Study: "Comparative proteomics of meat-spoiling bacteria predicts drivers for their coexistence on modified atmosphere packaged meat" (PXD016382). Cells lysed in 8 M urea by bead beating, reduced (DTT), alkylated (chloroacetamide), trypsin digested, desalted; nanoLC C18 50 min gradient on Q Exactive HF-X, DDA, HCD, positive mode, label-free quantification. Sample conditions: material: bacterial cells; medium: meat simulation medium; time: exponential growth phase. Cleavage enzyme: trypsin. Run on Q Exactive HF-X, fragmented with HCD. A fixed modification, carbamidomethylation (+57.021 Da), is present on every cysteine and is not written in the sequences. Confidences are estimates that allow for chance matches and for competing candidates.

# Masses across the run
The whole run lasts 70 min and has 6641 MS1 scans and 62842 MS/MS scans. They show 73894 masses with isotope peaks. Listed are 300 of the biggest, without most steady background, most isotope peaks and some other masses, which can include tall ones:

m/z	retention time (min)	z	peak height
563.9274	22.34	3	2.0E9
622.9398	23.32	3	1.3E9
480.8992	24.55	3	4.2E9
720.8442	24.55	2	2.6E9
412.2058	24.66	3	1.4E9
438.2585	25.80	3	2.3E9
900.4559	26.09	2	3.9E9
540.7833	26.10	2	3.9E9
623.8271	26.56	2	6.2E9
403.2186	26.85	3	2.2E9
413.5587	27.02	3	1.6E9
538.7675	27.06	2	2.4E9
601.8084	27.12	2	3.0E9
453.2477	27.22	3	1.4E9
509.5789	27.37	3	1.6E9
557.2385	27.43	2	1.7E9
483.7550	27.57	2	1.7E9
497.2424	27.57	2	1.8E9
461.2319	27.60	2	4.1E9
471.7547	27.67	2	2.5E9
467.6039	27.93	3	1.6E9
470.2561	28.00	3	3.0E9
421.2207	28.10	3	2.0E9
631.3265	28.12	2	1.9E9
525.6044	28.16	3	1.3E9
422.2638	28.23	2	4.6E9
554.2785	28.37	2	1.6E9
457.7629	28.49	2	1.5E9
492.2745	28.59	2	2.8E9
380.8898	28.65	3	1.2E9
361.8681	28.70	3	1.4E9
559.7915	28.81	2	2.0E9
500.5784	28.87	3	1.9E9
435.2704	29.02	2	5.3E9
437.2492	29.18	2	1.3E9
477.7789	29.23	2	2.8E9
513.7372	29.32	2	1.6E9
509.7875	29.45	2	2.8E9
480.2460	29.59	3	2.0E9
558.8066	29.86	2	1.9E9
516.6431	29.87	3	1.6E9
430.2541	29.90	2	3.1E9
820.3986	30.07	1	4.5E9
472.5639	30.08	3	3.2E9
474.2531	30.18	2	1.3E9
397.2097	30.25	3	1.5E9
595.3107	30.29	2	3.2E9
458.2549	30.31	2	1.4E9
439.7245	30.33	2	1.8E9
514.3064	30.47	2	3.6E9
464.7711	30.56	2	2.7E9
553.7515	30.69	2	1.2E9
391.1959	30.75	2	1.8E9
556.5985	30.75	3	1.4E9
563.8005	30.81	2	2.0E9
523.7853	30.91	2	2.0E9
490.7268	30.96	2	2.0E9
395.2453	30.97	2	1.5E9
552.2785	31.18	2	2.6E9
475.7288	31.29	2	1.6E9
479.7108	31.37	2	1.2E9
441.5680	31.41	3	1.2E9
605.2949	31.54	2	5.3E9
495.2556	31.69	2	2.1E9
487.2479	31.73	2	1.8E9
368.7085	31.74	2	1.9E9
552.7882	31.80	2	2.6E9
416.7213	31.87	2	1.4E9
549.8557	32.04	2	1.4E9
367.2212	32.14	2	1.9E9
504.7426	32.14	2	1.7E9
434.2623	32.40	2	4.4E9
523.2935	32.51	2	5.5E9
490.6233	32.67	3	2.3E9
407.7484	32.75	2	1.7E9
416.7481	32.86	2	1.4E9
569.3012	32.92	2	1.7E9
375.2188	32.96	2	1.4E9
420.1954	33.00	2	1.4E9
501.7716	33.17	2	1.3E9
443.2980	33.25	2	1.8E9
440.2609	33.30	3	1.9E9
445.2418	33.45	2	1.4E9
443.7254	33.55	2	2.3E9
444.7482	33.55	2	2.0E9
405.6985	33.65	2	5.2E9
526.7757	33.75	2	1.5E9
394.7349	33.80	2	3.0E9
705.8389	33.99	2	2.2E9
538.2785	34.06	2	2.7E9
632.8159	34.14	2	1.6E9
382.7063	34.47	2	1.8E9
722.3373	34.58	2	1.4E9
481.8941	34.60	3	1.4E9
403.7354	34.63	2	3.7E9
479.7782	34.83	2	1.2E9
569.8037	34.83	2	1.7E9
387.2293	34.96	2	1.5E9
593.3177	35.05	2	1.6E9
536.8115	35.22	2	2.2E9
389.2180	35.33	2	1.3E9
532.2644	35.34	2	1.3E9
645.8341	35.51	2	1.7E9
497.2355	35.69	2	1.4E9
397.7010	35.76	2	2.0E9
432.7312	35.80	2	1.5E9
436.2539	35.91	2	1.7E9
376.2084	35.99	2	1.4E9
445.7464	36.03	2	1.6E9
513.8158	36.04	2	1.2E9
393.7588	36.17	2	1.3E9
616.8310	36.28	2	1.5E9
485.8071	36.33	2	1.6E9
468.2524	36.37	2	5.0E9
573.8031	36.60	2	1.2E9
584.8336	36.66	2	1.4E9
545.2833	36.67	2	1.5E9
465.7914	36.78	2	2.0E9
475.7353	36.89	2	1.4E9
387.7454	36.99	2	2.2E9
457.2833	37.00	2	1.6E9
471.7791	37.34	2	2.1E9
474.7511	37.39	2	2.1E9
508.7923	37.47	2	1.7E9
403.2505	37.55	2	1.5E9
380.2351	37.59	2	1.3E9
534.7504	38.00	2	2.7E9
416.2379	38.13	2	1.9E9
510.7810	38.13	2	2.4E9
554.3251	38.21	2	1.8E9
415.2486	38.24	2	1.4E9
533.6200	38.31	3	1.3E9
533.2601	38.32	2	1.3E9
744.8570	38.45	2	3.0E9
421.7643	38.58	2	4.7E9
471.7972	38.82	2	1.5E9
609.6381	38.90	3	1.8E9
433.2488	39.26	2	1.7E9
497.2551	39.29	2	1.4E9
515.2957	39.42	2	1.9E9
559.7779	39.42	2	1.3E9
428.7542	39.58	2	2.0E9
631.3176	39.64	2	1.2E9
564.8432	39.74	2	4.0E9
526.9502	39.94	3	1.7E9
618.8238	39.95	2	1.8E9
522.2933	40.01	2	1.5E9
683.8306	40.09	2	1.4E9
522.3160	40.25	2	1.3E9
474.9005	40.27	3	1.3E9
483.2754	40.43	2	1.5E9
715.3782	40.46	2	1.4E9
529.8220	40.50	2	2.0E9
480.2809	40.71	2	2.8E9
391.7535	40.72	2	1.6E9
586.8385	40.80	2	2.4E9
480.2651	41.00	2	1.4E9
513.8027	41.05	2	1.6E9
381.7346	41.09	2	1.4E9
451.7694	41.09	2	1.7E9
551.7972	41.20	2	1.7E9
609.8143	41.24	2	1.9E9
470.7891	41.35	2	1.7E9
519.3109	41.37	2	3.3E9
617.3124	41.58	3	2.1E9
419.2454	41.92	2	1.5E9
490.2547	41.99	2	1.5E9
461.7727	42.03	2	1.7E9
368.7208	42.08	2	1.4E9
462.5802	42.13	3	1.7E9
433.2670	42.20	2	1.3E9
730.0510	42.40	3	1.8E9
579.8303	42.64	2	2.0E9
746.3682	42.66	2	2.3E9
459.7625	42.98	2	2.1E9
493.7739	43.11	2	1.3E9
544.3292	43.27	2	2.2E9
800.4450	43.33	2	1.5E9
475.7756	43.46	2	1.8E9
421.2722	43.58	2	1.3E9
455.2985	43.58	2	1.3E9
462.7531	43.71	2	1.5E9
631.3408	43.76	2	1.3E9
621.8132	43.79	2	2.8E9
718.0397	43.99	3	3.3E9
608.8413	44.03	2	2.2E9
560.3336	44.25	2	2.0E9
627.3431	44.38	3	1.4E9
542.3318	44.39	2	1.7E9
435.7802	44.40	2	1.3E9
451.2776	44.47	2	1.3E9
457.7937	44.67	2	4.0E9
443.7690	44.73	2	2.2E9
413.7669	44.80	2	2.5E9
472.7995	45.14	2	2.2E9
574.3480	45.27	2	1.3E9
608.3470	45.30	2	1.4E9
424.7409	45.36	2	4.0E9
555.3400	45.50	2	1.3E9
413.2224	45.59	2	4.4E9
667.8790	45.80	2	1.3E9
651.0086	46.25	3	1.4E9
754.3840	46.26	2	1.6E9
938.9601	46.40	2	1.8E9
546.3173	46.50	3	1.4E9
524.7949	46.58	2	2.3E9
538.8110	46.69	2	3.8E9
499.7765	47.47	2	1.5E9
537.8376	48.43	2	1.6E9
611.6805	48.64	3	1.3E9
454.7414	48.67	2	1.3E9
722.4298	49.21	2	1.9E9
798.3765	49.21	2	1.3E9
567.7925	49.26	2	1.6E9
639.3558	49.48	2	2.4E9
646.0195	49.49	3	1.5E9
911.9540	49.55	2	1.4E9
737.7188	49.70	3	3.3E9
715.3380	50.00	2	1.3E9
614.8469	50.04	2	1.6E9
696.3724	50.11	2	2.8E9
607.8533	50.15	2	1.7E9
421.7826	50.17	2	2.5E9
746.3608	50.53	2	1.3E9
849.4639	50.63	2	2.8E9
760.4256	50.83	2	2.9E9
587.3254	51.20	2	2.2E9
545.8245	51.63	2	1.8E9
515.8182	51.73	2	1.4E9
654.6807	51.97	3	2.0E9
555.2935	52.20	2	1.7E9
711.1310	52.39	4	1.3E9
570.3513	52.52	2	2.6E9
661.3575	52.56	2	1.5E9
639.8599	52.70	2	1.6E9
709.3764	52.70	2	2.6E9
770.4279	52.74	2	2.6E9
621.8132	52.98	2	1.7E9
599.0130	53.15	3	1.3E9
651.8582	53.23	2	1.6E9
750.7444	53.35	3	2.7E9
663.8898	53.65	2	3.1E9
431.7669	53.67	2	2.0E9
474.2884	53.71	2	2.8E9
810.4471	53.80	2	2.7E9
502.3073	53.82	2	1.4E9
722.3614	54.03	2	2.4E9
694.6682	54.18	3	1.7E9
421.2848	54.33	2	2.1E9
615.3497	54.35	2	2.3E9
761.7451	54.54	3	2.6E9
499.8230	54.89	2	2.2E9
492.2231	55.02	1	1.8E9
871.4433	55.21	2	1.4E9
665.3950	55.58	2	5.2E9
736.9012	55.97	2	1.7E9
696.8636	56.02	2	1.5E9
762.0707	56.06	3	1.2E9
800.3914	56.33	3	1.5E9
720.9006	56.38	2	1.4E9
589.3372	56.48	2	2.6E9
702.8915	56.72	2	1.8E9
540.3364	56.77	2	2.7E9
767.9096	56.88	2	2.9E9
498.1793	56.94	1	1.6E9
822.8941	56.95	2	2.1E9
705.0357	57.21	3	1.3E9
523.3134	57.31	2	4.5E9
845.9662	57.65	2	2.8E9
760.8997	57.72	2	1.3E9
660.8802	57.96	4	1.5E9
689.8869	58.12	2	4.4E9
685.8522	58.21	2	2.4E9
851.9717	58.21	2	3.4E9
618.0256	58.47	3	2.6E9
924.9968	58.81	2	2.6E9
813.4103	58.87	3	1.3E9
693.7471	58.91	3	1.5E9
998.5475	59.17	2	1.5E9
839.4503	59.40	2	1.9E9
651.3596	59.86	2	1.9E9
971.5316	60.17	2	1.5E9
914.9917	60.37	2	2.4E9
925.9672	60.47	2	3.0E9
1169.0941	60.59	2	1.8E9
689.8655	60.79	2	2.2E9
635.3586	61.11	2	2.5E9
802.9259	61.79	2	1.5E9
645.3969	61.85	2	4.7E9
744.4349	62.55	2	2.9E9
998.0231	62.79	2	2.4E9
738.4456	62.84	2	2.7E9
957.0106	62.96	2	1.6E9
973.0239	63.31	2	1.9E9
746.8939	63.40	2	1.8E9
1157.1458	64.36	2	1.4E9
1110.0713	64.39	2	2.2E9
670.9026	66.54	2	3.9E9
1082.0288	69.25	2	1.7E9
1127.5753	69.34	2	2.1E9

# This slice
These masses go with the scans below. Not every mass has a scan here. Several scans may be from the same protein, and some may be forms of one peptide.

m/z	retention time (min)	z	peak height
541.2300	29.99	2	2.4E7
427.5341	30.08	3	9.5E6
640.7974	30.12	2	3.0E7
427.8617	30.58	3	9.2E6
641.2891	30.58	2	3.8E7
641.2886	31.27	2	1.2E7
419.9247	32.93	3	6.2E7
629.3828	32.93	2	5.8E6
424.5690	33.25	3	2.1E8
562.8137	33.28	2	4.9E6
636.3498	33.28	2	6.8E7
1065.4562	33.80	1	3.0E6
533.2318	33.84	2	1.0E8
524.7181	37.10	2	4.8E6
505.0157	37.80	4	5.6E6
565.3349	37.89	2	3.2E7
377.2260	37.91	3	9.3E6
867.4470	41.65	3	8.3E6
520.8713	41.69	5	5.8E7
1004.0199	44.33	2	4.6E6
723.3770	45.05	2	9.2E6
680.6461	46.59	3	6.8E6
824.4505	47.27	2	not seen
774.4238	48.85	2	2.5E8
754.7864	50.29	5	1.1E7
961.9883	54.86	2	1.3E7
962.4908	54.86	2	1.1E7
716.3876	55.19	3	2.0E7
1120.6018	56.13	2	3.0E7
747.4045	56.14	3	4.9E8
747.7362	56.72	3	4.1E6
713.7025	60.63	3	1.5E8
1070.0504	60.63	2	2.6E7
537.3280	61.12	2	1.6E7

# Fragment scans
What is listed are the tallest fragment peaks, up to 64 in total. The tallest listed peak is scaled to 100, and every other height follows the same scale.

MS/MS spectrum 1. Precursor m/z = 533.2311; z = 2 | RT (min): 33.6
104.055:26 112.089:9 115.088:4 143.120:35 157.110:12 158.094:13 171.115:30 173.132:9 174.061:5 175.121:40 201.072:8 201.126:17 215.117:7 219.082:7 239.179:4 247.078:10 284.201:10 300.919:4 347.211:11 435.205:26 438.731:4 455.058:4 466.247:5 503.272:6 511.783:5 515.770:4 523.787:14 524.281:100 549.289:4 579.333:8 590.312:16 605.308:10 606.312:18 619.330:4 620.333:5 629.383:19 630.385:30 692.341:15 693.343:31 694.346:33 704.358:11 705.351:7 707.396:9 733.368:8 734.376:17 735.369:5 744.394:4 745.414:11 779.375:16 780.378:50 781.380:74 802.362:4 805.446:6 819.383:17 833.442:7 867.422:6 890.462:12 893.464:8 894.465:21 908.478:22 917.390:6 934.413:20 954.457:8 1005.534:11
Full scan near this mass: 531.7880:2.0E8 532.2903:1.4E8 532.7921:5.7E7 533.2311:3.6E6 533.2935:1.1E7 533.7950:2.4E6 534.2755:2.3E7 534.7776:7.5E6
Assignment: MDDNGWTAR
ID confidence: confident, 99%
Source protein: Methionine aminopeptidase (map, A0AAW9JYD3)
Assignments:
  175.121 y1
  104.055 Imm-M
  934.413 y8
  819.383 y7
  590.312 y5
  158.094 y1-NH3
  157.110 y1-H2O
  704.358 y6
  347.211 y3
  247.078 b2
  112.089 Imm-R-NH3
  219.082 a2
  917.390 y8-NH3
  802.362 y7-NH3
Probable second peptide in the scan: GLLSSAGNTSR, 2+, precursor 531.79. Ions: b2 171.115, b3 284.201, y6 605.308, y7 692.341, y8 779.375

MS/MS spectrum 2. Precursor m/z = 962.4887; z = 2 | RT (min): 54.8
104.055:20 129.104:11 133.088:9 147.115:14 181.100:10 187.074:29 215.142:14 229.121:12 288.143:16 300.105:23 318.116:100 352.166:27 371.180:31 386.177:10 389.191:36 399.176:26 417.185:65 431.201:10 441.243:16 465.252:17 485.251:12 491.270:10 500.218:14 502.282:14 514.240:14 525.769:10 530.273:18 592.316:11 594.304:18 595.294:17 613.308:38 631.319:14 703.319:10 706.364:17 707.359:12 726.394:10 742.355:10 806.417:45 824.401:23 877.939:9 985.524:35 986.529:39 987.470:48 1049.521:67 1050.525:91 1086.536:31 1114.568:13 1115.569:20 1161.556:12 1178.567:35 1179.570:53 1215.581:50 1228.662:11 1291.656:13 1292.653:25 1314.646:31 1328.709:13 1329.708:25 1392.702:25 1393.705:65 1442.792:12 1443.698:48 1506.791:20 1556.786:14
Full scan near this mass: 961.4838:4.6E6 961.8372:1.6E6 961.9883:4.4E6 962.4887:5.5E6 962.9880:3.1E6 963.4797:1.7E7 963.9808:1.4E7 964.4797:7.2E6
Assignment: EGMVITIEPM(ox)VNTGTWK picked at isotope +2
ID confidence: confident, 99%
Source protein: Methionine aminopeptidase (map, A0AAW9JYD3)
Assignments:
  318.116 b3
  1050.525 y9 13C
  1049.521 y9
  1393.705 y12 13C
  417.185 b4
  1179.570 y10 13C
  986.529 y9-CH4SO 13C
  613.308 b6-H2O
  389.191 a4
  985.524 y9-CH4SO
  1178.567 y10
  187.074 b2
  399.176 b4-H2O
  1329.708 y12-CH4SO 13C
  1392.702 y12
  1292.653 y11 13C
  300.105 b3-H2O
  104.055 Imm-M
  1115.569 y10-CH4SO 13C
  530.273 b5
  706.364 y6
  441.243 internal-TIEP
  288.143 internal-GMV
  147.115 y1
  631.319 b6
  1328.709 y12-CH4SO
  1114.568 y10-CH4SO
  1291.656 y11
  592.316 y5
  129.104 y1-H2O
  726.394 b7-H2O
  491.270 y4

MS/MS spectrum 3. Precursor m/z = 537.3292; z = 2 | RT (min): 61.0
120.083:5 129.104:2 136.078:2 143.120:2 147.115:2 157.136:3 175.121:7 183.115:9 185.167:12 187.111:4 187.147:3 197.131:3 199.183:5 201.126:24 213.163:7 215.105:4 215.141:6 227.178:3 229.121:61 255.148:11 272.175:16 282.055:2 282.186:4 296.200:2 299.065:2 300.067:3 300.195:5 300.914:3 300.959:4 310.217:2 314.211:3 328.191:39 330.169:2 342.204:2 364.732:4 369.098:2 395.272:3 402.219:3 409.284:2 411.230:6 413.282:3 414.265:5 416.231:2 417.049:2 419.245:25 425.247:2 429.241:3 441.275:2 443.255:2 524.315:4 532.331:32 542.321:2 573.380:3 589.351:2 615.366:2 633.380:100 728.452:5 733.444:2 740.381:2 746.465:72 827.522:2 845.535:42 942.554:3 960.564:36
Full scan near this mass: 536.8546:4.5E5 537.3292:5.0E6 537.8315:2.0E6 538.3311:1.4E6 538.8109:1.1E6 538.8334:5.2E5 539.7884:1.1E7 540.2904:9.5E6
Assignment: IDVLTLFPR
ID confidence: confident, 99%
Source protein: tRNA (guanine-N(1)-)-methyltransferase (trmD, A0AAW9K3R2)
Assignments:
  633.380 y5
  746.465 y6
  229.121 b2
  845.535 y7
  328.191 b3
  960.564 y8
  532.331 y4
  419.245 y3
  201.126 a2
  272.175 y2
  185.167 internal-VL-CO
  255.148 y2-NH3
  213.163 internal-VL
  175.121 y1
  215.141 internal-LT
  728.452 y6-H2O
  300.195 a3
  414.265 y7-H2O²⁺
  120.083 Imm-F
  524.315 b5-H2O
  215.105 internal-DV
  364.732 y6-H2O²⁺
  187.111 internal-DV-CO
  413.282 a4
  187.147 internal-LT-CO
  314.211 internal-VLT
  197.131 internal-LT-H2O
  942.554 y8-H2O
  402.219 y3-NH3
  429.241 internal-DVLT
  441.275 b4
  827.522 y7-H2O
  296.200 internal-VLT-H2O
  615.366 y5-H2O
  542.321 b5

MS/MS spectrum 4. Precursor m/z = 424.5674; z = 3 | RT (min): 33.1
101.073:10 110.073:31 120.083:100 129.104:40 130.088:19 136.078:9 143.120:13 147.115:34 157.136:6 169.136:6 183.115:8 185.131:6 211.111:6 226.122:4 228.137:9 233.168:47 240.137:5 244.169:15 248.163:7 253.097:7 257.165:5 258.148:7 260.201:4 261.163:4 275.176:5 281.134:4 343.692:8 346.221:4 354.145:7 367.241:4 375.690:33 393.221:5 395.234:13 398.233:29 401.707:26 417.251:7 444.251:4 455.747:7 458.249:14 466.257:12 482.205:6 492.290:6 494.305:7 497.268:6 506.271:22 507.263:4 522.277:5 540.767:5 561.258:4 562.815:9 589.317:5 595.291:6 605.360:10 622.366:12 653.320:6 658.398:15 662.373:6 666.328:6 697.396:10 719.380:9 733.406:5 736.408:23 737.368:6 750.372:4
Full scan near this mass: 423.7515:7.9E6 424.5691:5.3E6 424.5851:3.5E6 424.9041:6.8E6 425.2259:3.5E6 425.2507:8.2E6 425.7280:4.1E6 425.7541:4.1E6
Assignment: FITDHGAIAAQK
ID confidence: confident, 99%
Source protein: Methionine aminopeptidase (map, A0AAW9JYD3)
Assignments:
  120.083 Imm-F
  233.168 a2
  129.104 y1-H2O
  147.115 y1
  110.073 Imm-H
  398.233 y8²⁺
  506.271 y10²⁺
  130.088 y1-NH3
  658.398 y7
  101.073 Imm-Q
  562.815 y11²⁺
  354.145 internal-TDH
  455.747 y9²⁺
  258.148 y2-NH3
  253.097 internal-DH
  417.251 y4
  497.268 y10-H2O²⁺
  653.320 b6-H2O
  157.136 internal-AI-CO
  185.131 internal-AI
  275.176 y2
  257.165 y2-H2O
  261.163 b2

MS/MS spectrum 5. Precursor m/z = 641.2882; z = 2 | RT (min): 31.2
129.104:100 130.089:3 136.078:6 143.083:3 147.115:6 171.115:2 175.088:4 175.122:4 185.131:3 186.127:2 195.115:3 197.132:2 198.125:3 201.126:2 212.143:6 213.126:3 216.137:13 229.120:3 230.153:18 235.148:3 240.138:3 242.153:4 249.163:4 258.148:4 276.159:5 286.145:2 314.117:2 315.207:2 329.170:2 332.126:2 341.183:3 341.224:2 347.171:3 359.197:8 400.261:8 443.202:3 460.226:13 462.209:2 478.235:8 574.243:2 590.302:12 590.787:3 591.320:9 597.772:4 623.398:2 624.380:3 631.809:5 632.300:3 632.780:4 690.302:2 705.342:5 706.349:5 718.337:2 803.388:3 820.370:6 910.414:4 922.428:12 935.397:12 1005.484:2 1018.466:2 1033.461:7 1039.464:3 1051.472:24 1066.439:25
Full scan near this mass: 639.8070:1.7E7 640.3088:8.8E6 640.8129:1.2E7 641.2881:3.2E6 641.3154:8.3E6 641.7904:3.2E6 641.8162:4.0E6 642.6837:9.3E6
Assignment: SKMDDN(deam)GWTAR
ID confidence: confident, 98%
Source protein: Methionine aminopeptidase (map, A0AAW9JYD3)
Assignments:
  1066.439 y9
  216.137 b2
  935.397 y8
  820.370 y7
  705.342 y6
  597.772 y10²⁺
  632.780 parent-NH3²⁺
  175.122 y1
  198.125 b2-H2O
  329.170 b3-H2O
  462.209 b4

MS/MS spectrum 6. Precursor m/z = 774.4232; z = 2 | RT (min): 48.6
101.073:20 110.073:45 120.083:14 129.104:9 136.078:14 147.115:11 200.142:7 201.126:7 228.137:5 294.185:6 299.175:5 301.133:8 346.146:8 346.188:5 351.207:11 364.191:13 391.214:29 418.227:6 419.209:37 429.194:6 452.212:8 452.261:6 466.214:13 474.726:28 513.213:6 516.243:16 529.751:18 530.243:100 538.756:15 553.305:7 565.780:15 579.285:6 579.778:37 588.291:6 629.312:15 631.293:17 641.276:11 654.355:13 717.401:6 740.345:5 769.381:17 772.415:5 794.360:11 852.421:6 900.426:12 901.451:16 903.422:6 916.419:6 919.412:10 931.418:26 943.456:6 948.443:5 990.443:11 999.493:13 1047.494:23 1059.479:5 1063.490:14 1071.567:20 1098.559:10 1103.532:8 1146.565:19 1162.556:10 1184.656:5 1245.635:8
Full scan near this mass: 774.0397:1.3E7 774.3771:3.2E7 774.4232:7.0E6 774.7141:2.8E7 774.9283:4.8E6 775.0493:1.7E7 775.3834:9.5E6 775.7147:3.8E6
Assignment: SLYLGIEQAQVGNR
ID confidence: fairly confident, 90%
Source protein: Methionine aminopeptidase (map, A0AAW9JYD3)
Assignments:
  1071.567 y10
  101.073 Imm-Q
  901.451 y8
  136.078 Imm-Y
  364.191 b3
  201.126 b2
  772.415 y7
  1184.656 y11
  346.188 y3

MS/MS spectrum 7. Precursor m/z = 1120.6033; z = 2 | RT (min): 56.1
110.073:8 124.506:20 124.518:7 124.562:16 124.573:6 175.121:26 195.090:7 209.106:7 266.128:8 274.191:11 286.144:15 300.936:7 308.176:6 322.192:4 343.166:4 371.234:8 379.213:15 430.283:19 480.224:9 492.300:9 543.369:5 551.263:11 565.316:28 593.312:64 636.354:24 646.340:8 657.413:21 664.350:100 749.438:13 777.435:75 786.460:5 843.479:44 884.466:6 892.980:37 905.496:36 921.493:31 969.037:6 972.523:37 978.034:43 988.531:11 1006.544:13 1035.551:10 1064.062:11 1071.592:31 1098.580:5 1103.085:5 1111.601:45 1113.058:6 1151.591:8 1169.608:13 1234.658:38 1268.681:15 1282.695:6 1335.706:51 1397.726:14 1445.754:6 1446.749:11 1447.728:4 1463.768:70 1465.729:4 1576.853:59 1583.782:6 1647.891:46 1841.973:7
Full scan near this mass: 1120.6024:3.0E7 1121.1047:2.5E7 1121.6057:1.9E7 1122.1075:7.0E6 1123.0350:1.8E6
Assignment: IGDIGHAIQTYVEGENLGVVR
ID confidence: confident, 99%
Source protein: Methionine aminopeptidase (map, A0AAW9JYD3)
Assignments:
  664.350 b7
  777.435 b8
  1463.768 y13
  593.312 b6
  1576.853 y14
  1335.706 y12
  1647.891 y15
  1111.601 parent-H2O²⁺
  843.479 y8
  978.034 y18²⁺
  1234.658 y11
  972.523 y9
  892.980 y16²⁺
  905.496 b9
  1071.592 y10
  921.493 y17²⁺
  565.316 a6
  175.121 y1
  636.354 a7
  657.413 y6
  430.283 y4
  286.144 b3
  379.213 internal-IGHA
  1268.681 b12
  1397.726 b13
  1006.544 b10
  749.438 a8
  1169.608 b11
  1446.749 y13-NH3
  274.191 y2
  988.531 b10-H2O
  1064.062 y20²⁺
  1035.551 y19²⁺
  1151.591 b11-H2O
  266.128 internal-GHA
  646.340 b7-H2O
  110.073 Imm-H
  1841.973 y17
  209.106 internal-HA
  195.090 internal-GH
  308.176 internal-IGH
  1445.754 y13-H2O
  884.466 y16-NH3²⁺
  1583.782 b15
  543.369 y5
  786.460 y7
  343.166 internal-GDIG
  322.192 internal-HAI

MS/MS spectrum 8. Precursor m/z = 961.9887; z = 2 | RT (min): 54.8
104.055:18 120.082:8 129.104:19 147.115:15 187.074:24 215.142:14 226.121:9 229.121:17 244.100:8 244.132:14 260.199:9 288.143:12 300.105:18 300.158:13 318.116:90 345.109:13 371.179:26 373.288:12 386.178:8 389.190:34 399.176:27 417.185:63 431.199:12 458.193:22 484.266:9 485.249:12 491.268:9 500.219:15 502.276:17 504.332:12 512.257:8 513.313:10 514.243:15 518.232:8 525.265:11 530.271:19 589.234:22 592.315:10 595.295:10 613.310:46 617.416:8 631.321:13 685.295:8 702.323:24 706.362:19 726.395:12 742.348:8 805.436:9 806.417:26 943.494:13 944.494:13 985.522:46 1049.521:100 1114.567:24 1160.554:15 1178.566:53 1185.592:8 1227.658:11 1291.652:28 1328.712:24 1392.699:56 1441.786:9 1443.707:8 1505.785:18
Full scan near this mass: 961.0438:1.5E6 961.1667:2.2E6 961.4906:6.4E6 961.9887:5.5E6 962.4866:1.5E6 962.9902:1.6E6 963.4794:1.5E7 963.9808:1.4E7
Assignment: EGMVITIEPM(ox)VNTGTWK picked at isotope +1
ID confidence: confident, 99%
Source protein: Methionine aminopeptidase (map, A0AAW9JYD3)
Assignments:
  1049.521 y9
  318.116 b3
  417.185 b4
  1392.699 y12
  1178.566 y10
  613.310 b6-H2O
  985.522 y9-CH4SO
  389.190 a4
  1291.652 y11
  399.176 b4-H2O
  187.074 b2
  1114.567 y10-CH4SO
  706.362 y6
  530.271 b5
  129.104 y1-H2O
  104.055 Imm-M
  1505.785 y13
  300.105 b3-H2O
  502.276 a5
  1160.554 y10-H2O
  147.115 y1
  215.142 internal-IT
  631.321 b6
  288.143 internal-GMV
  726.395 b7-H2O
  1227.658 y11-CH4SO
  525.265 y9²⁺
  592.315 y5
  1441.786 y13-CH4SO
  805.436 y7
  491.268 y4
  512.257 b5-H2O

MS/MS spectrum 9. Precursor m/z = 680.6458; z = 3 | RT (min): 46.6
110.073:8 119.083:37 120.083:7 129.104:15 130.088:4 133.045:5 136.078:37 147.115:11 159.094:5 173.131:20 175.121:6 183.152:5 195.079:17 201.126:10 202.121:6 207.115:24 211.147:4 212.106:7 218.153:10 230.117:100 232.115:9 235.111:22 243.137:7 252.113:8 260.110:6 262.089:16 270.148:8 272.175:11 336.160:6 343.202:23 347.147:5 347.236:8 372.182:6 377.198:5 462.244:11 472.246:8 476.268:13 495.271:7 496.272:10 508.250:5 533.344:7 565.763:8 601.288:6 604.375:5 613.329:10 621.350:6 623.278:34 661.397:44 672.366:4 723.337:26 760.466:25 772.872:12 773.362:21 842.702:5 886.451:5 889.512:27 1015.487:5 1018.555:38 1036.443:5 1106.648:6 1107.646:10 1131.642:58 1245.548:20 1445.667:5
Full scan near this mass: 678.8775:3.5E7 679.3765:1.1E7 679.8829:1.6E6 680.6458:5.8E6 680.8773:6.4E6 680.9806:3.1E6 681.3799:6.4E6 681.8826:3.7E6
Assignment: YATCVSIN(deam)DEICHGFPR
ID confidence: confident, 99%
Source protein: Methionine aminopeptidase (map, A0AAW9JYD3)
Assignments:
  136.078 Imm-Y
  623.278 y10²⁺
  723.337 y12²⁺
  207.115 a2
  235.111 b2
  773.362 y6
  1245.548 y10
  173.131 internal-SI-CO
  262.089 internal-TC
  476.268 y4
  772.872 y13²⁺
  272.175 y2
  201.126 internal-SI
  613.329 y5
  232.115 internal-CV-CO
  110.073 Imm-H
  565.763 y9²⁺
  120.083 Imm-F
  243.137 internal-EI
  336.160 b3
  175.121 y1
  260.110 internal-CV
  886.451 y7
  133.045 Imm-C(cam)
  1445.667 y12
  1015.487 y8
  508.250 y8²⁺

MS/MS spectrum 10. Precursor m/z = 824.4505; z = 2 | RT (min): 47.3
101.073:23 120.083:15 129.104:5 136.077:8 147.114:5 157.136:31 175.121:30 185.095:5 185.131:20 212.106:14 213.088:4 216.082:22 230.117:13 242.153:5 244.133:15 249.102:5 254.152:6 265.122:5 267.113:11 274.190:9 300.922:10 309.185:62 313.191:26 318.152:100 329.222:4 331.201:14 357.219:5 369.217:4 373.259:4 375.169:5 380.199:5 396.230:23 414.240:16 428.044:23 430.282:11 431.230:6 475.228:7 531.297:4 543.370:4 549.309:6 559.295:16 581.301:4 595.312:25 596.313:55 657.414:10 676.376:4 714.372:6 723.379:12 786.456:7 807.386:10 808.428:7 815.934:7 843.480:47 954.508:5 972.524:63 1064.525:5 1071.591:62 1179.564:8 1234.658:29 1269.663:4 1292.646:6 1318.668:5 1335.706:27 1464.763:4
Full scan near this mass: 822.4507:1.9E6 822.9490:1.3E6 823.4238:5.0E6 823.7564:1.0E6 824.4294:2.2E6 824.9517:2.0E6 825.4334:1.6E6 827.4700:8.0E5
Compared with scan 7, the neutral mass is about 592.31 Da lighter. Shared peaks include scan 7's y5, y6, y7, y8, y9, y10, y11 and y12. Shifted by that mass: scan 7's b8 to 185.131 (b2 here), b9 to 313.191 (b3 here), b10 to 414.240 (b4 here), b12 to 676.376 (b6 here).
Assignment: AIQTYVEGENLGVVR
ID confidence: confident, 99%
Source protein: Methionine aminopeptidase (map, A0AAW9JYD3)
Assignments:
  972.524 y9
  1071.591 y10
  843.480 y8
  157.136 a2
  175.121 y1
  1234.658 y11
  1335.706 y12
  313.191 b3
  101.073 Imm-Q
  396.230 b4-H2O
  185.131 b2
  414.240 b4
  559.295 b5-H2O
  212.106 internal-QT-H2O
  230.117 internal-QT
  723.379 y13-H2O²⁺
  430.282 y4
  657.414 y6
  274.190 y2
  136.077 Imm-Y
  786.456 y7
  815.934 parent-NH3²⁺
  954.508 y9-H2O
  242.153 internal-IQ
  265.122 internal-TY
  543.370 y5
  676.376 b6
  373.259 y3

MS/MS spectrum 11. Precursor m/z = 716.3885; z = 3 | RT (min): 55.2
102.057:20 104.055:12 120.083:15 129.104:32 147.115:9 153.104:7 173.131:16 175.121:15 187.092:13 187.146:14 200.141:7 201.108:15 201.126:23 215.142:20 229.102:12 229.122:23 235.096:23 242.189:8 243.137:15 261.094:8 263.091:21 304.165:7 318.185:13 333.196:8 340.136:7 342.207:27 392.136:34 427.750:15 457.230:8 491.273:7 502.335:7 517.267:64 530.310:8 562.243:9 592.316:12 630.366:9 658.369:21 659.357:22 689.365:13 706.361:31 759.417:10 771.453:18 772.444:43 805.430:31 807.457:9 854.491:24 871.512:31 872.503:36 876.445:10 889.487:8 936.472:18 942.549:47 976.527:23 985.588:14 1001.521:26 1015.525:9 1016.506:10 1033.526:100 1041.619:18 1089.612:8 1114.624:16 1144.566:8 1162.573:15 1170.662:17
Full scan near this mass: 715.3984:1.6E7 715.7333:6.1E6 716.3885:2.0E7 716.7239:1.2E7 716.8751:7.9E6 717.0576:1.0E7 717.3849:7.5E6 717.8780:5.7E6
Assignment: LKEGMVITIEPMVNTGTWK
ID confidence: confident, 99%
Source protein: Methionine aminopeptidase (map, A0AAW9JYD3)
Assignments:
  1033.526 y9
  517.267 y9²⁺
  872.503 b8
  129.104 y1-H2O
  706.361 y6
  805.430 y7
  854.491 b8-H2O
  658.369 b6
  102.057 Imm-E
  936.472 y8
  771.453 b7
  1114.624 b10
  427.750 b8-H2O²⁺
  1162.573 y10
  985.588 b9
  592.316 y5
  104.055 Imm-M
  1016.506 y9-NH3
  1015.525 y9-H2O
  147.115 y1
  333.196 y2
  242.189 b2
  1144.566 y10-H2O
  491.273 y4
Probable second peptide in the scan: MMEVAVLENLQR, 2+, precursor 716.88. Ions: y1 175.121, b2 263.091, b3 392.136, y4 530.310, b5 562.243, y5 659.357, y6 772.444, y7 871.512, y8 942.549, y9 1041.619, y10 1170.662

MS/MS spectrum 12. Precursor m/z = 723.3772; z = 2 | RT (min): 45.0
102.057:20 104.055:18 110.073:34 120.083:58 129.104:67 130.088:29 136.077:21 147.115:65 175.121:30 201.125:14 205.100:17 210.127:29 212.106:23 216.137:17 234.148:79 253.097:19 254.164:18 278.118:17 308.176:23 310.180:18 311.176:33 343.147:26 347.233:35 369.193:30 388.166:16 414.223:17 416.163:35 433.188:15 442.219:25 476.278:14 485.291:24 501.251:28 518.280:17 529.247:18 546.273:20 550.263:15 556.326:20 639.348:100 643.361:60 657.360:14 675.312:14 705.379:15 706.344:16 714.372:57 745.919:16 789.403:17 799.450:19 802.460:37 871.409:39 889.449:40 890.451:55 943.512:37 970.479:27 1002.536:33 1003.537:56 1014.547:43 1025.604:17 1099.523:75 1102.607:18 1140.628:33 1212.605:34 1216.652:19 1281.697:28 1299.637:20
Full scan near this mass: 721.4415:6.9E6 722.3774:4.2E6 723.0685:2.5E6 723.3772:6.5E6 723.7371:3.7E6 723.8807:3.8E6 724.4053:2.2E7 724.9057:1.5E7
Assignment: RPDMLEEVELSK
ID confidence: confident, 99%
Source protein: tRNA (guanine-N(1)-)-methyltransferase (trmD, A0AAW9K3R2)
Assignments:
  234.148 y2
  1099.523 b9
  129.104 y1-H2O
  147.115 y1
  714.372 parent-H2O²⁺
  871.409 b7
  347.233 y3
  1212.605 b10
  369.193 b3
  130.088 y1-NH3
  970.479 b8
  102.057 Imm-E
  1299.637 b11
  104.055 Imm-M
  254.164 b2
  216.137 y2-H2O
  550.263 b9²⁺
  476.278 y4
Probable second peptide in the scan: MPNVITIQENER, 2+, precursor 722.38. Ions: y1 175.121, b3 343.147, b4 442.219, y5 675.312, y7 889.449, y8 1002.536

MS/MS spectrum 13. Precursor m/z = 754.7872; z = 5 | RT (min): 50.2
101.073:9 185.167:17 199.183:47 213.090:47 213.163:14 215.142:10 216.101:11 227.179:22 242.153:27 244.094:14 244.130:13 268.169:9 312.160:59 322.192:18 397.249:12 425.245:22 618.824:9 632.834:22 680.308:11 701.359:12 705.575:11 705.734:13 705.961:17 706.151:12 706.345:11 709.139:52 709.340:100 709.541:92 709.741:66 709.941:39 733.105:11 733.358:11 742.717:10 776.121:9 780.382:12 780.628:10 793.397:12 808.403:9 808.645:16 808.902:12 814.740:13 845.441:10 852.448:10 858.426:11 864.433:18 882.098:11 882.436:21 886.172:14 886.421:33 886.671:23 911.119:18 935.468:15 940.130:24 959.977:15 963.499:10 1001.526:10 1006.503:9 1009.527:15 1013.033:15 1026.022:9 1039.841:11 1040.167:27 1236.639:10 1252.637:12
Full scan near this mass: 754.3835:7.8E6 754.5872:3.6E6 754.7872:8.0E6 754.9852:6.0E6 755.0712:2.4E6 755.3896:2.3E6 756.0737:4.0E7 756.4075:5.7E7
Assignment: LLPDVLGNQSSAMTDSHSTGLLEHPQYTRPAEFR picked at isotope +2
ID confidence: fairly confident, 85%
Source protein: tRNA (guanine-N(1)-)-methyltransferase (trmD, A0AAW9K3R2)
Assignments:
  199.183 a2
  1040.167 y28³⁺ 13C
  940.130 y25³⁺
  227.179 b2
  632.834 y10²⁺
  882.436 y23³⁺ 13C
  911.119 y24³⁺
  322.192 y2
  814.740 y21³⁺
  1252.637 b24²⁺
  701.359 y11²⁺
  882.098 y23³⁺
  1039.841 y28³⁺
  858.426 y22³⁺
  1001.526 y17²⁺
  742.717 y19³⁺
  101.073 Imm-Q
  1006.503 b20²⁺

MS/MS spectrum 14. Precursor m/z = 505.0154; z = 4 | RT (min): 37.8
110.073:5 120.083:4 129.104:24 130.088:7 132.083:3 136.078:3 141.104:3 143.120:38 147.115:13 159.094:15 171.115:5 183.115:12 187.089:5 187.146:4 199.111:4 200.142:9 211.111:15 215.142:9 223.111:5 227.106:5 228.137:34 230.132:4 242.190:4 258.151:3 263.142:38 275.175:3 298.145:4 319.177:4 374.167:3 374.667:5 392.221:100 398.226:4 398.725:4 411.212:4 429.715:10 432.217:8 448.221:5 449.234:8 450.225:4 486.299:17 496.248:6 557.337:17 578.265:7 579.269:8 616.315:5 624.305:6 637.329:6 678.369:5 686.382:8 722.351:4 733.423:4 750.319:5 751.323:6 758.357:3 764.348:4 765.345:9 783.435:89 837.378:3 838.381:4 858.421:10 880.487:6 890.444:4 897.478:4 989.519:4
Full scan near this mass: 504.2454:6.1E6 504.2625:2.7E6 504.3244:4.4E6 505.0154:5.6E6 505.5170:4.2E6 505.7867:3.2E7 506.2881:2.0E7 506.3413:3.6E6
Assignment: GIGPTIHESPAVPHYGEAGK
ID confidence: fairly confident, 85%
Source protein: Methionine aminopeptidase (map, A0AAW9JYD3)
Assignments:
  143.120 a2
  228.137 b3
  129.104 y1-H2O
  147.115 y1
  429.715 y8²⁺
  858.421 y8
  200.142 a3
  130.088 y1-NH3
  624.305 y6
  616.315 y18³⁺
  171.115 b2
  110.073 Imm-H
  989.519 b10
  258.151 y3-NH3
  275.175 y3
  136.078 Imm-Y

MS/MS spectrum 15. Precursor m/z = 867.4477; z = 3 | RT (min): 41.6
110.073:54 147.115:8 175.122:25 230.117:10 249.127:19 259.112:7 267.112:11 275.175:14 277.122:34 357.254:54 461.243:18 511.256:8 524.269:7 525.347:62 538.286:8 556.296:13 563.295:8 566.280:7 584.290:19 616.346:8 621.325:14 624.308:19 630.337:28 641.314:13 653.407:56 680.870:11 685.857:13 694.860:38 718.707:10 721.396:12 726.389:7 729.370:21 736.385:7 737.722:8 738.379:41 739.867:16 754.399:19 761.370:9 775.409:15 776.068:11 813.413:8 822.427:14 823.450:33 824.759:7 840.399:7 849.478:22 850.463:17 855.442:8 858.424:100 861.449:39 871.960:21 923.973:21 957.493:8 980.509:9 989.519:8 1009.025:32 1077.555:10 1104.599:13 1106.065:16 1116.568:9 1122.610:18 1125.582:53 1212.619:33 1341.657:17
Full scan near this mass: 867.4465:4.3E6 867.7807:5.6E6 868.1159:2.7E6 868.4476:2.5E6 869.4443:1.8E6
Compared with scan 14, the neutral mass is about 583.29 Da heavier. Recurring here: that scan's y1, y3, y6 and y8. Shifted by that mass: scan 14's b2 to 754.399 (b7 here).
Assignment: EFIGHGIGPTIHESPAVPHYGEAGK
ID confidence: confident, 99%
Source protein: Methionine aminopeptidase (map, A0AAW9JYD3)
Assignments:
  858.424 y8
  110.073 Imm-H
  1125.582 y11
  738.379 b14²⁺
  861.449 parent-H2O³⁺
  694.860 b13²⁺
  277.122 b2
  1212.619 y12
  1009.025 y20²⁺
  630.337 b12²⁺
  871.960 b17²⁺
  729.370 b14-H2O²⁺
  923.973 y18²⁺
  624.308 y6
  754.399 b7
  584.290 b5
  249.127 a2
  461.243 y5
  1122.610 b11
  1341.657 y13
  1106.065 y22²⁺
  739.867 y14²⁺
  775.409 y23³⁺
  822.427 b16²⁺
  275.175 y3
  556.296 a5
  685.857 b13-H2O²⁺
  641.314 b6
  1104.599 b11-H2O
  267.112 internal-HE
  1077.555 y21²⁺
  761.370 y7
  980.509 y19²⁺
  147.115 y1
  813.413 b16-H2O²⁺
  563.295 y11²⁺
  957.493 y9
  736.385 b7-H2O
  259.112 b2-H2O
  566.280 b5-H2O

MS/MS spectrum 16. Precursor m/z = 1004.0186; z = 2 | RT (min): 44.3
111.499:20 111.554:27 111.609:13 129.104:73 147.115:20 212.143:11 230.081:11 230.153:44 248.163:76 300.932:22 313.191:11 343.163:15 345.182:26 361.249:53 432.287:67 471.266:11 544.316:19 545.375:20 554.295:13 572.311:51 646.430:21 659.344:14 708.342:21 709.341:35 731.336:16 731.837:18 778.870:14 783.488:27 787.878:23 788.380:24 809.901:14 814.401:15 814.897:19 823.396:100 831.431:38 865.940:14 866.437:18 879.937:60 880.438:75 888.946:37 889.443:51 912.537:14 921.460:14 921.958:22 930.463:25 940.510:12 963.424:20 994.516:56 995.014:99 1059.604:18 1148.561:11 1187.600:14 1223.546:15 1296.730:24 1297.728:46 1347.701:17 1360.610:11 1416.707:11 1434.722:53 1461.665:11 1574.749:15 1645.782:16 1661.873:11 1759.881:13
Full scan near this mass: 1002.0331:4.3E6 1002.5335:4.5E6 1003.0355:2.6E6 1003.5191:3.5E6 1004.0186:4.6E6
Assignment: TKDGGLSCQFEHTLAITK picked at isotope +1
ID confidence: tentative, 50%
Alternative assignments: TKDGGISCQFEHTLAITK picked at isotope +1 - tentative, 50%
These differ only by I and L, which have the same mass.
Source protein: Methionine aminopeptidase (map, A0AAW9JYD3)
Assignments under the best match:
  823.396 b15²⁺
  995.014 parent-H2O²⁺ 13C
  248.163 y2
  880.438 y16-NH3²⁺
  129.104 y1-H2O
  432.287 y4
  879.937 b16²⁺
  994.516 parent-H2O²⁺
  1434.722 y12
  361.249 y3
  572.311 b6
  889.443 y16²⁺ 13C
  230.153 b2
  831.431 y15²⁺
  888.946 y16²⁺
  783.488 y7
  345.182 b3
  930.463 b17²⁺
  788.380 b14²⁺ 13C
  787.878 b14²⁺
  921.958 b17-NH3²⁺
  545.375 y5
  147.115 y1
  544.316 a6
  731.837 b13²⁺ 13C
  1059.604 y9
  1347.701 y11
  731.336 b13²⁺
  1645.782 b15
  1574.749 b14
  343.163 internal-DGGL
  1223.546 b11
  921.460 b17-H2O²⁺
  778.870 b14-H2O²⁺
  659.344 b7
  554.295 b6-H2O
  1416.707 y12-H2O
  212.143 b2-H2O
  1360.610 b12
  230.081 internal-DGG
  1461.665 b13

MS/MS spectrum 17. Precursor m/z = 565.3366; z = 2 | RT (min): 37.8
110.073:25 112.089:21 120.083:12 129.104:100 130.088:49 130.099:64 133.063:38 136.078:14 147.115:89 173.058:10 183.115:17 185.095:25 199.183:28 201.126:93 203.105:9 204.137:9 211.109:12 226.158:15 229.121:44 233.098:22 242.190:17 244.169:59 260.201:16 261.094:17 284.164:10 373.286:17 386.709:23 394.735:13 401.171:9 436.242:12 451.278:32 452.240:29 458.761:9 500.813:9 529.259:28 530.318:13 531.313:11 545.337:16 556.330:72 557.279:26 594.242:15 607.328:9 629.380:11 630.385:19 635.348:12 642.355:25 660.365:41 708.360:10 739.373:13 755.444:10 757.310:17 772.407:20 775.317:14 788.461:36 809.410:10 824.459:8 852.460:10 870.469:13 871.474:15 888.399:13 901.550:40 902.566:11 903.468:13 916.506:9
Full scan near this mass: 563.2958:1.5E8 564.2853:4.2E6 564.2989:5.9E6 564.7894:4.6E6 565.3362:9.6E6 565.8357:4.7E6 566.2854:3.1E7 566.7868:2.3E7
Assignment: EVLKDGDLIK
ID confidence: confident, 99%
Source protein: Methionine aminopeptidase (map, A0AAW9JYD3)
Assignments:
  129.104 y1-H2O
  201.126 a2
  147.115 y1
  556.330 parent-H2O²⁺
  130.088 y1-NH3
  229.121 b2
  660.365 y6
  901.550 y8
  788.461 y7
  451.278 y8²⁺
  642.355 b6
  242.190 y2-H2O
  373.286 y3
  260.201 y2
  545.337 y5
  870.469 b8
  394.735 y7²⁺
  739.373 b7-H2O
  211.109 b2-H2O
  852.460 b8-H2O
  284.164 b5-H2O²⁺
  173.058 internal-DG
  401.171 internal-DGDL
  500.813 y9²⁺
Probable second peptide in the scan: EMVHDYLPK, 2+, precursor 566.29. Ions: y2 244.169, b2 261.094, y5 635.348, y6 772.407, b6 775.317, y7 871.474, b7 888.399

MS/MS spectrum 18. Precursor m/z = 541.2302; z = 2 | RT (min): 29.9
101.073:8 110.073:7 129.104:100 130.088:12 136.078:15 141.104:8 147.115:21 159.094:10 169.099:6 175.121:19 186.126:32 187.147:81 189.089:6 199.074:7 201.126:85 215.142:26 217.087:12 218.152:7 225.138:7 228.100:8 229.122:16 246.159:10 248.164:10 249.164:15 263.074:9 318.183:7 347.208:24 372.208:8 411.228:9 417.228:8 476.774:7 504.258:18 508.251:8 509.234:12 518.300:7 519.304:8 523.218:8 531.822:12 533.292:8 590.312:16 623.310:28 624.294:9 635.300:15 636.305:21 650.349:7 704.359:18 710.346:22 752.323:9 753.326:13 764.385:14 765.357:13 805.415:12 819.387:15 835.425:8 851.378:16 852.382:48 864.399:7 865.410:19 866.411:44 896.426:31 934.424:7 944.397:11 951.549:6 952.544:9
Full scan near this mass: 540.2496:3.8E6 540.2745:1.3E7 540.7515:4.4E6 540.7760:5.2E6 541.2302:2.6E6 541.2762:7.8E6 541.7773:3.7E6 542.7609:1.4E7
Against scan 1, the neutral mass is about 16.00 Da heavier. Recurring here: scan 1's y1, y3, y5, y6 and y7. Moved by the same mass: that scan's b2 to 263.074.
Assignment: M(ox)DDNGWTAR
ID confidence: fairly confident, 90%
Source protein: Methionine aminopeptidase (map, A0AAW9JYD3)
Assignments:
  347.208 y3
  175.121 y1
  704.359 y6
  590.312 y5
  819.387 y7
  509.234 parent-CH4SO²⁺
  246.159 y2
  159.094 Imm-W
  263.074 b2
  533.292 y4
  199.074 b2-CH4SO
Probable second peptide in the scan: DISEMSGGQR, 2+, precursor 540.25. Ions: b2 229.122, y4 417.228, y5 504.258, y6 635.300, y8 851.378

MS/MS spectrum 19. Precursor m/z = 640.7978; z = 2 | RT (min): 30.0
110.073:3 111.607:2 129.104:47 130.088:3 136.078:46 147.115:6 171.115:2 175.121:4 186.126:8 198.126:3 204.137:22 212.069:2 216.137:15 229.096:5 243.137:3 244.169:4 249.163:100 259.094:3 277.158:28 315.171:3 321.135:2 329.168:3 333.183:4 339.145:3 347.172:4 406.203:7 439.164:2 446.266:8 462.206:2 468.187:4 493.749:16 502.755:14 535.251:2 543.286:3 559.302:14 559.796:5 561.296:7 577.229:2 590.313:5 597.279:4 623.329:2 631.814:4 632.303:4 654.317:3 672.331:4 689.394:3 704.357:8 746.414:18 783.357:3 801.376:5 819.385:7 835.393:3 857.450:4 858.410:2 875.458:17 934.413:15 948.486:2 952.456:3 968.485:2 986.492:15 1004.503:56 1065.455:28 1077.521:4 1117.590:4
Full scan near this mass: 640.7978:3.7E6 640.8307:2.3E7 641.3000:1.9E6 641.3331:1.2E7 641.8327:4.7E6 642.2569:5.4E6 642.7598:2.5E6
Compared with scan 5, the neutral mass is about 0.98 Da lighter. The peaks in common include that scan's b2, b4 and y1. Moved by the same mass, divided by the ion's charge: scan 5's y6 to 704.357, y7 to 819.385, y8 to 934.413, y9 to 1065.455, y10²⁺ to 597.279.
Assignment: SKMDDNGWTAR
ID confidence: confident, 99%
Source protein: Methionine aminopeptidase (map, A0AAW9JYD3)
Assignments:
  1065.455 y9
  216.137 b2
  934.413 y8
  704.357 y6
  819.385 y7
  590.313 y5
  801.376 y7-H2O
  597.279 y10²⁺
  175.121 y1
  329.168 b3-H2O
  198.126 b2-H2O
  462.206 b4
Probable second peptide in the scan: YIEEGKDLEGK, 2+, precursor 640.83. Ions: y1 147.115, y2 204.137, b2 277.158, y3 333.183, b3 406.203, y4 446.266, y5 561.296, y6 689.394, y7 746.414, b7 835.393, y8 875.458, y9 1004.503, b9 1077.521, y10 1117.590

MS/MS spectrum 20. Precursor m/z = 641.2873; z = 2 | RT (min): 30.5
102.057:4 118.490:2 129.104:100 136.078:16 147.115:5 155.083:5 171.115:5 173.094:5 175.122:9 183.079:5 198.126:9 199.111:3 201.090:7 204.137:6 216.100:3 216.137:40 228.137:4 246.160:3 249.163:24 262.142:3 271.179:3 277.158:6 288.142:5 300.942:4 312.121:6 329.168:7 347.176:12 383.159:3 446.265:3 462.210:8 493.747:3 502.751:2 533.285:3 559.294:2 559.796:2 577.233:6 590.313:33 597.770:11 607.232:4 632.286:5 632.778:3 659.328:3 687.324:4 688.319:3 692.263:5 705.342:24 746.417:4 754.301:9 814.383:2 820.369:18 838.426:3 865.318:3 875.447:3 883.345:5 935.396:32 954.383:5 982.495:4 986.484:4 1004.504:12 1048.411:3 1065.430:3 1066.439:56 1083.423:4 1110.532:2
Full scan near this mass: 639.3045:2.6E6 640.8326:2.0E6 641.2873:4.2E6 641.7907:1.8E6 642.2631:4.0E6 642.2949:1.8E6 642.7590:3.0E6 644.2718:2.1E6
Same precursor as scan 5. The peaks in common include that scan's b2, b4, y1, y6, y7, y8, y9 and y10²⁺.
Assignment: SKMDDN(deam)GWTAR
ID confidence: confident, 99%
Source protein: Methionine aminopeptidase (map, A0AAW9JYD3)
Assignments:
  1066.439 y9
  216.137 b2
  590.313 y5
  935.396 y8
  705.342 y6
  820.369 y7
  347.176 b3
  597.770 y10²⁺
  175.122 y1
  198.126 b2-H2O
  462.210 b4
  329.168 b3-H2O
  577.233 b5
  632.286 parent-H2O²⁺
  173.094 internal-TA
  692.263 b6
  155.083 internal-TA-H2O
  687.324 y6-H2O
  246.160 y2
  199.111 b2-NH3
  533.285 y4
  632.778 parent-NH3²⁺
  688.319 y6-NH3

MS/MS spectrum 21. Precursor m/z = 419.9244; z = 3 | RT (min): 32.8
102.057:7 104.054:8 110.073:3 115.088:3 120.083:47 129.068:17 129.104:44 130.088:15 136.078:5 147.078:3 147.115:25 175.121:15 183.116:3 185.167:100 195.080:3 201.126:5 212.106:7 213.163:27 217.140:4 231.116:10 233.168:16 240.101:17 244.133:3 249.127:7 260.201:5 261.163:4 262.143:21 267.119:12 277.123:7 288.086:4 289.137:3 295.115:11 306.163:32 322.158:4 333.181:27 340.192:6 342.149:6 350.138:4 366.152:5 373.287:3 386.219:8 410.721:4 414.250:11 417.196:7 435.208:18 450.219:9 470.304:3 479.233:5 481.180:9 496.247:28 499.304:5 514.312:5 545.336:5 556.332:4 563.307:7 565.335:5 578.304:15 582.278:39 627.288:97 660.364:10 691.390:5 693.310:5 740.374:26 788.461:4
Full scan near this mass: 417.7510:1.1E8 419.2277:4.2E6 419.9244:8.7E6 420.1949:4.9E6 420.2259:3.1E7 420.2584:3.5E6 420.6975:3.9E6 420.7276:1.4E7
Against scan 17, the neutral mass is about 128.09 Da heavier. The peaks in common include that scan's y1, y2, y3, y5, y6 and y7.
Assignment: KEVLKDGDLIK
ID confidence: fairly confident, 90%
Source protein: Methionine aminopeptidase (map, A0AAW9JYD3)
Assignments:
  129.104 y1-H2O
  147.115 y1
  130.088 y1-NH3
  414.250 parent-NH3³⁺
  660.364 y6
  386.219 y7-NH3²⁺
  102.057 Imm-E
  340.192 b3-NH3
  545.336 y5
  565.335 y10²⁺
  260.201 y2
  788.461 y7
  556.332 b10²⁺
  470.304 b4
  373.287 y3
Probable second peptide in the scan: VIMYADK, 2+, precursor 420.23. Ions: b2 213.163, y2 262.143, y3 333.181, y4 496.247, y5 627.288, y6 740.374

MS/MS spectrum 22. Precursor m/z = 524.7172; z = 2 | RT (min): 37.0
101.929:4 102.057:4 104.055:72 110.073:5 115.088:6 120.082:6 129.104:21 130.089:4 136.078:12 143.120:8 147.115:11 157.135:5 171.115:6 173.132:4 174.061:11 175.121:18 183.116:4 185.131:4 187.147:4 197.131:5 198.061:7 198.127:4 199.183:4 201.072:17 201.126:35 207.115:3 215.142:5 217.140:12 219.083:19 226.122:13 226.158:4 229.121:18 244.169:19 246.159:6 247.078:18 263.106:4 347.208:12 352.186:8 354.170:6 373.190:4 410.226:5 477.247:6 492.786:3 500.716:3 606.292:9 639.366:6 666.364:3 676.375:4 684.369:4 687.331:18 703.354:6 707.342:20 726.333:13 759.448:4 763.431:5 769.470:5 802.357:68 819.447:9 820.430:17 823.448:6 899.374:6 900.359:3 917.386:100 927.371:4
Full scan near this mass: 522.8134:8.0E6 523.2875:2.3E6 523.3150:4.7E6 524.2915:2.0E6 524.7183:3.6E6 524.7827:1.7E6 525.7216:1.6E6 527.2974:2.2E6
Compared with scan 1, this peptide measures about 17.03 Da lighter. Shared peaks include that scan's b2, y1 and y3. Shifted by that mass: scan 1's y6 to 687.331, y7 to 802.357, y8 to 917.386.
Assignment: MDDN(-nh3)GWTAR
ID confidence: leaning, 70%
Source protein: Methionine aminopeptidase (map, A0AAW9JYD3), if the peptide is right
Assignments:
  917.386 y8
  104.055 Imm-M
  802.357 y7
  219.083 a2
  687.331 y6
  247.078 b2
  175.121 y1
  347.208 y3
  899.374 y8-H2O
  246.159 y2
  900.359 y8-NH3

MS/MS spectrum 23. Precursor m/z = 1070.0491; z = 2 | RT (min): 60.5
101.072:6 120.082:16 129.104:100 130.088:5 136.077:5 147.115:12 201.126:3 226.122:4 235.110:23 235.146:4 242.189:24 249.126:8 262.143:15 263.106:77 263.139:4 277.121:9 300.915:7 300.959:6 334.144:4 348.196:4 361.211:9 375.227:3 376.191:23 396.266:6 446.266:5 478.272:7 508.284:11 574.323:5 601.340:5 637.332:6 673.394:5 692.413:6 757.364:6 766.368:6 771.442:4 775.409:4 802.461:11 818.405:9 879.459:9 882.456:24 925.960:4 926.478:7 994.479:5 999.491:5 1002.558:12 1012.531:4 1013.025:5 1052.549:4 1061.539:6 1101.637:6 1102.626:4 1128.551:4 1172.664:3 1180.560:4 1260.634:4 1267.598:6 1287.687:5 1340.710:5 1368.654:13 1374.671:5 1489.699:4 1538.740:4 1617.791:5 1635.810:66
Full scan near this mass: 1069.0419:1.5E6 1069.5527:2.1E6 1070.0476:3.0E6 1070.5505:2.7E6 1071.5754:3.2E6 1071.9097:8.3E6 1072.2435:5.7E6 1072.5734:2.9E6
Assignment: DFIKPGITSWDIEEFVDK
ID confidence: confident, 99%
Source protein: Methionine aminopeptidase (map, A0AAW9JYD3)
Assignments:
  129.104 y1-H2O
  263.106 b2
  1635.810 y14
  242.189 internal-IK
  882.456 y15²⁺
  376.191 b3
  235.110 a2
  120.082 Imm-F
  262.143 y2
  1368.654 y11
  147.115 y1
  508.284 y4
  879.459 y7
  361.211 y3
  277.121 internal-EF
  818.405 y14²⁺
  249.126 internal-EF-CO
  637.332 y5
  396.266 internal-IKPG
  1061.539 parent-NH3²⁺
  1267.598 y10
  766.368 y6
  1013.025 y17²⁺ 13C
  130.088 y1-NH3
  601.340 b5
  994.479 y8
  1617.791 y14-H2O
  771.442 b7
  1180.560 y9
  348.196 a3
  1538.740 y13
  1260.634 b11
  1012.531 y17²⁺

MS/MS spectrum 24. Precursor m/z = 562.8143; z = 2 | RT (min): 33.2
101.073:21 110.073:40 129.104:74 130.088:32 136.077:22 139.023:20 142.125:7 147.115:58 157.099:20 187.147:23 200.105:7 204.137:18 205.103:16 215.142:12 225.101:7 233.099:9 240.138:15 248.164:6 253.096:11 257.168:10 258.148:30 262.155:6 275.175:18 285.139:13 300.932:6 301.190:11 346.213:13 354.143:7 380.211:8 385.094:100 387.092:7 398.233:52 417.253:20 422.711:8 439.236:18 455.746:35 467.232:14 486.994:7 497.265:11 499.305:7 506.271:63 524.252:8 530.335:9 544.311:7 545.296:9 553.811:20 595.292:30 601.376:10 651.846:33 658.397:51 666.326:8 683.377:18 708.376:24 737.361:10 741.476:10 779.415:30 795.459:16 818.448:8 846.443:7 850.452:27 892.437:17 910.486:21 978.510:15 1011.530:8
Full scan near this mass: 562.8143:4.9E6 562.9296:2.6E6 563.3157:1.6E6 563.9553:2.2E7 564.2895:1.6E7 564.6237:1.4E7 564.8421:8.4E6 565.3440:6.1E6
Relative to scan 4, this peptide measures about 147.07 Da lighter. The two peak together, so the shorter may have broken off the longer in the ion source. The peaks in common include scan 4's y1, y2, y4, y7, y8²⁺, y9²⁺ and y10²⁺.
Assignment: ITDHGAIAAQK
ID confidence: confident, 99%
Source protein: Methionine aminopeptidase (map, A0AAW9JYD3)
Assignments:
  129.104 y1-H2O
  506.271 y10²⁺
  147.115 y1
  398.233 y8²⁺
  658.397 y7
  110.073 Imm-H
  455.746 y9²⁺
  130.088 y1-NH3
  595.292 b6
  779.415 b8
  258.148 y2-NH3
  850.452 b9
  708.376 b7
  187.147 a2
  101.073 Imm-Q
  910.486 y9
  553.811 parent-H2O²⁺
  417.253 y4
  439.236 a4
  275.175 y2
  795.459 y8
  978.510 b10
  467.232 b4
  346.213 y3
  215.142 b2
  301.190 y6²⁺
  497.265 y10-H2O²⁺
  253.096 internal-DH
  601.376 y6
  530.335 y5
  1011.530 y10
  524.252 b5
  225.101 internal-DH-CO
  200.105 internal-AQ
  354.143 internal-TDH

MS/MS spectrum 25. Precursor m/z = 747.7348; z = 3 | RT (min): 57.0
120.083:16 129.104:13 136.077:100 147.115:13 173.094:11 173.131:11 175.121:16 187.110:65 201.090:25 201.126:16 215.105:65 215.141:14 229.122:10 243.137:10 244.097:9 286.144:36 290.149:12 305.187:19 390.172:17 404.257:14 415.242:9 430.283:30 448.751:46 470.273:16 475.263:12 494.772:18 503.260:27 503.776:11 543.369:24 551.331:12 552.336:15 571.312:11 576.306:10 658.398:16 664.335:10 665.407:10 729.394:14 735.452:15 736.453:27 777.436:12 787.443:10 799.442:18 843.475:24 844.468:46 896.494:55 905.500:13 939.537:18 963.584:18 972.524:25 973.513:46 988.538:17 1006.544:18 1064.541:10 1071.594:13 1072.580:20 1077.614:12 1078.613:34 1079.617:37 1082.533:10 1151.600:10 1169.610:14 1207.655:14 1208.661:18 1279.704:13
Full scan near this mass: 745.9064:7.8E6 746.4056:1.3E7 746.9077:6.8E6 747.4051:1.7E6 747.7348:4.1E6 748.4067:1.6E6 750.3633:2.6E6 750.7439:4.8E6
Compared with scan 7, the neutral mass is about 0.99 Da heavier. The peaks in common include that scan's b3, b8, b9, b10, b11, y1, y4 and y5. Moved by the same mass: that scan's y6 to 658.398, y7 to 787.443, y8 to 844.468, y9 to 973.513, y10 to 1072.580.
Assignment: IGDIGHAIQTYVEGEN(deam)LGVVR
ID confidence: confident, 99%
Source protein: Methionine aminopeptidase (map, A0AAW9JYD3)
Assignments:
  136.077 Imm-Y
  973.513 y9
  844.468 y8
  286.144 b3
  430.283 y4
  543.369 y5
  1072.580 y10
  1006.544 b10
  494.772 b10-H2O²⁺
  988.538 b10-H2O
  658.398 y6
  175.121 y1
  1169.610 b11
  905.500 b9
  777.436 b8
  503.776 b10²⁺
  787.443 y7
  576.306 b11-H2O²⁺
  1151.600 b11-H2O

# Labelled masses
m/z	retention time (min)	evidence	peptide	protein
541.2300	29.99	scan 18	M(ox)DDNGWTAR	map
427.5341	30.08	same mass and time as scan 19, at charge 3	SKMDDNGWTAR	map
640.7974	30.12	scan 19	SKMDDNGWTAR	map
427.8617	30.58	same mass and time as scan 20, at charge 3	SKMDDN(deam)GWTAR	map
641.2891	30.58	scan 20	SKMDDN(deam)GWTAR	map
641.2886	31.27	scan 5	SKMDDN(deam)GWTAR	map
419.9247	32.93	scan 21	KEVLKDGDLIK	map
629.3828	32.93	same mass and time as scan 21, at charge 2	KEVLKDGDLIK	map
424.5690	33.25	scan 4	FITDHGAIAAQK	map
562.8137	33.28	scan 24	ITDHGAIAAQK	map
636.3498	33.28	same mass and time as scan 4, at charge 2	FITDHGAIAAQK	map
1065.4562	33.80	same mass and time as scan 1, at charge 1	MDDNGWTAR	map
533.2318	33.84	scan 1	MDDNGWTAR	map
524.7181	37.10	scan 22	MDDN(-nh3)GWTAR (uncertain)	map, if the peptide is right
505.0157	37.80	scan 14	GIGPTIHESPAVPHYGEAGK	map
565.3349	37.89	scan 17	EVLKDGDLIK	map
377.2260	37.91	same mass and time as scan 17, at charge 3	EVLKDGDLIK	map
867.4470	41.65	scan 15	EFIGHGIGPTIHESPAVPHYGEAGK	map
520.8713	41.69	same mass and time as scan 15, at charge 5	EFIGHGIGPTIHESPAVPHYGEAGK	map
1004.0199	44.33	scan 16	TKDGGLSCQFEHTLAITK picked at isotope +1 (I or L uncertain)	map
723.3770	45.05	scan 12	RPDMLEEVELSK	trmD
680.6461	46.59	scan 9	YATCVSIN(deam)DEICHGFPR	map
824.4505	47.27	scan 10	AIQTYVEGENLGVVR	map
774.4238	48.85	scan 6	SLYLGIEQAQVGNR	map
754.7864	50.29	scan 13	LLPDVLGNQSSAMTDSHSTGLLEHPQYTRPAEFR picked at isotope +2	trmD
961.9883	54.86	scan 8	EGMVITIEPM(ox)VNTGTWK picked at isotope +1	map
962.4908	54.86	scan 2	EGMVITIEPM(ox)VNTGTWK picked at isotope +2	map
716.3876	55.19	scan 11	LKEGMVITIEPMVNTGTWK	map
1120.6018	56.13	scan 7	IGDIGHAIQTYVEGENLGVVR	map
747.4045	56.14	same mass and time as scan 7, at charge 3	IGDIGHAIQTYVEGENLGVVR	map
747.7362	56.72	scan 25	IGDIGHAIQTYVEGEN(deam)LGVVR	map
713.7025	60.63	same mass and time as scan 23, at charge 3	DFIKPGITSWDIEEFVDK	map
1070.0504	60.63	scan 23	DFIKPGITSWDIEEFVDK	map
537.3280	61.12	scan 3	IDVLTLFPR	trmD

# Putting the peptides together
- Scans 1, 2, 4, 5, 6, 7, 8, 9, 10, 11, 14, 15, 16, 17, 18, 19, 20, 21, 23, 24 and 25: 16 peptides of Methionine aminopeptidase (map, A0AAW9JYD3). These scans cover residues 29-58, 65-92, 129-188 and 192-239 of its 251 residues. Scan 22 may belong here too.
- Scans 3, 12 and 13: 3 peptides of tRNA (guanine-N(1)-)-methyltransferase (trmD, A0AAW9K3R2). These scans cover residues 3-11, 155-188 and 220-231 of its 249 residues.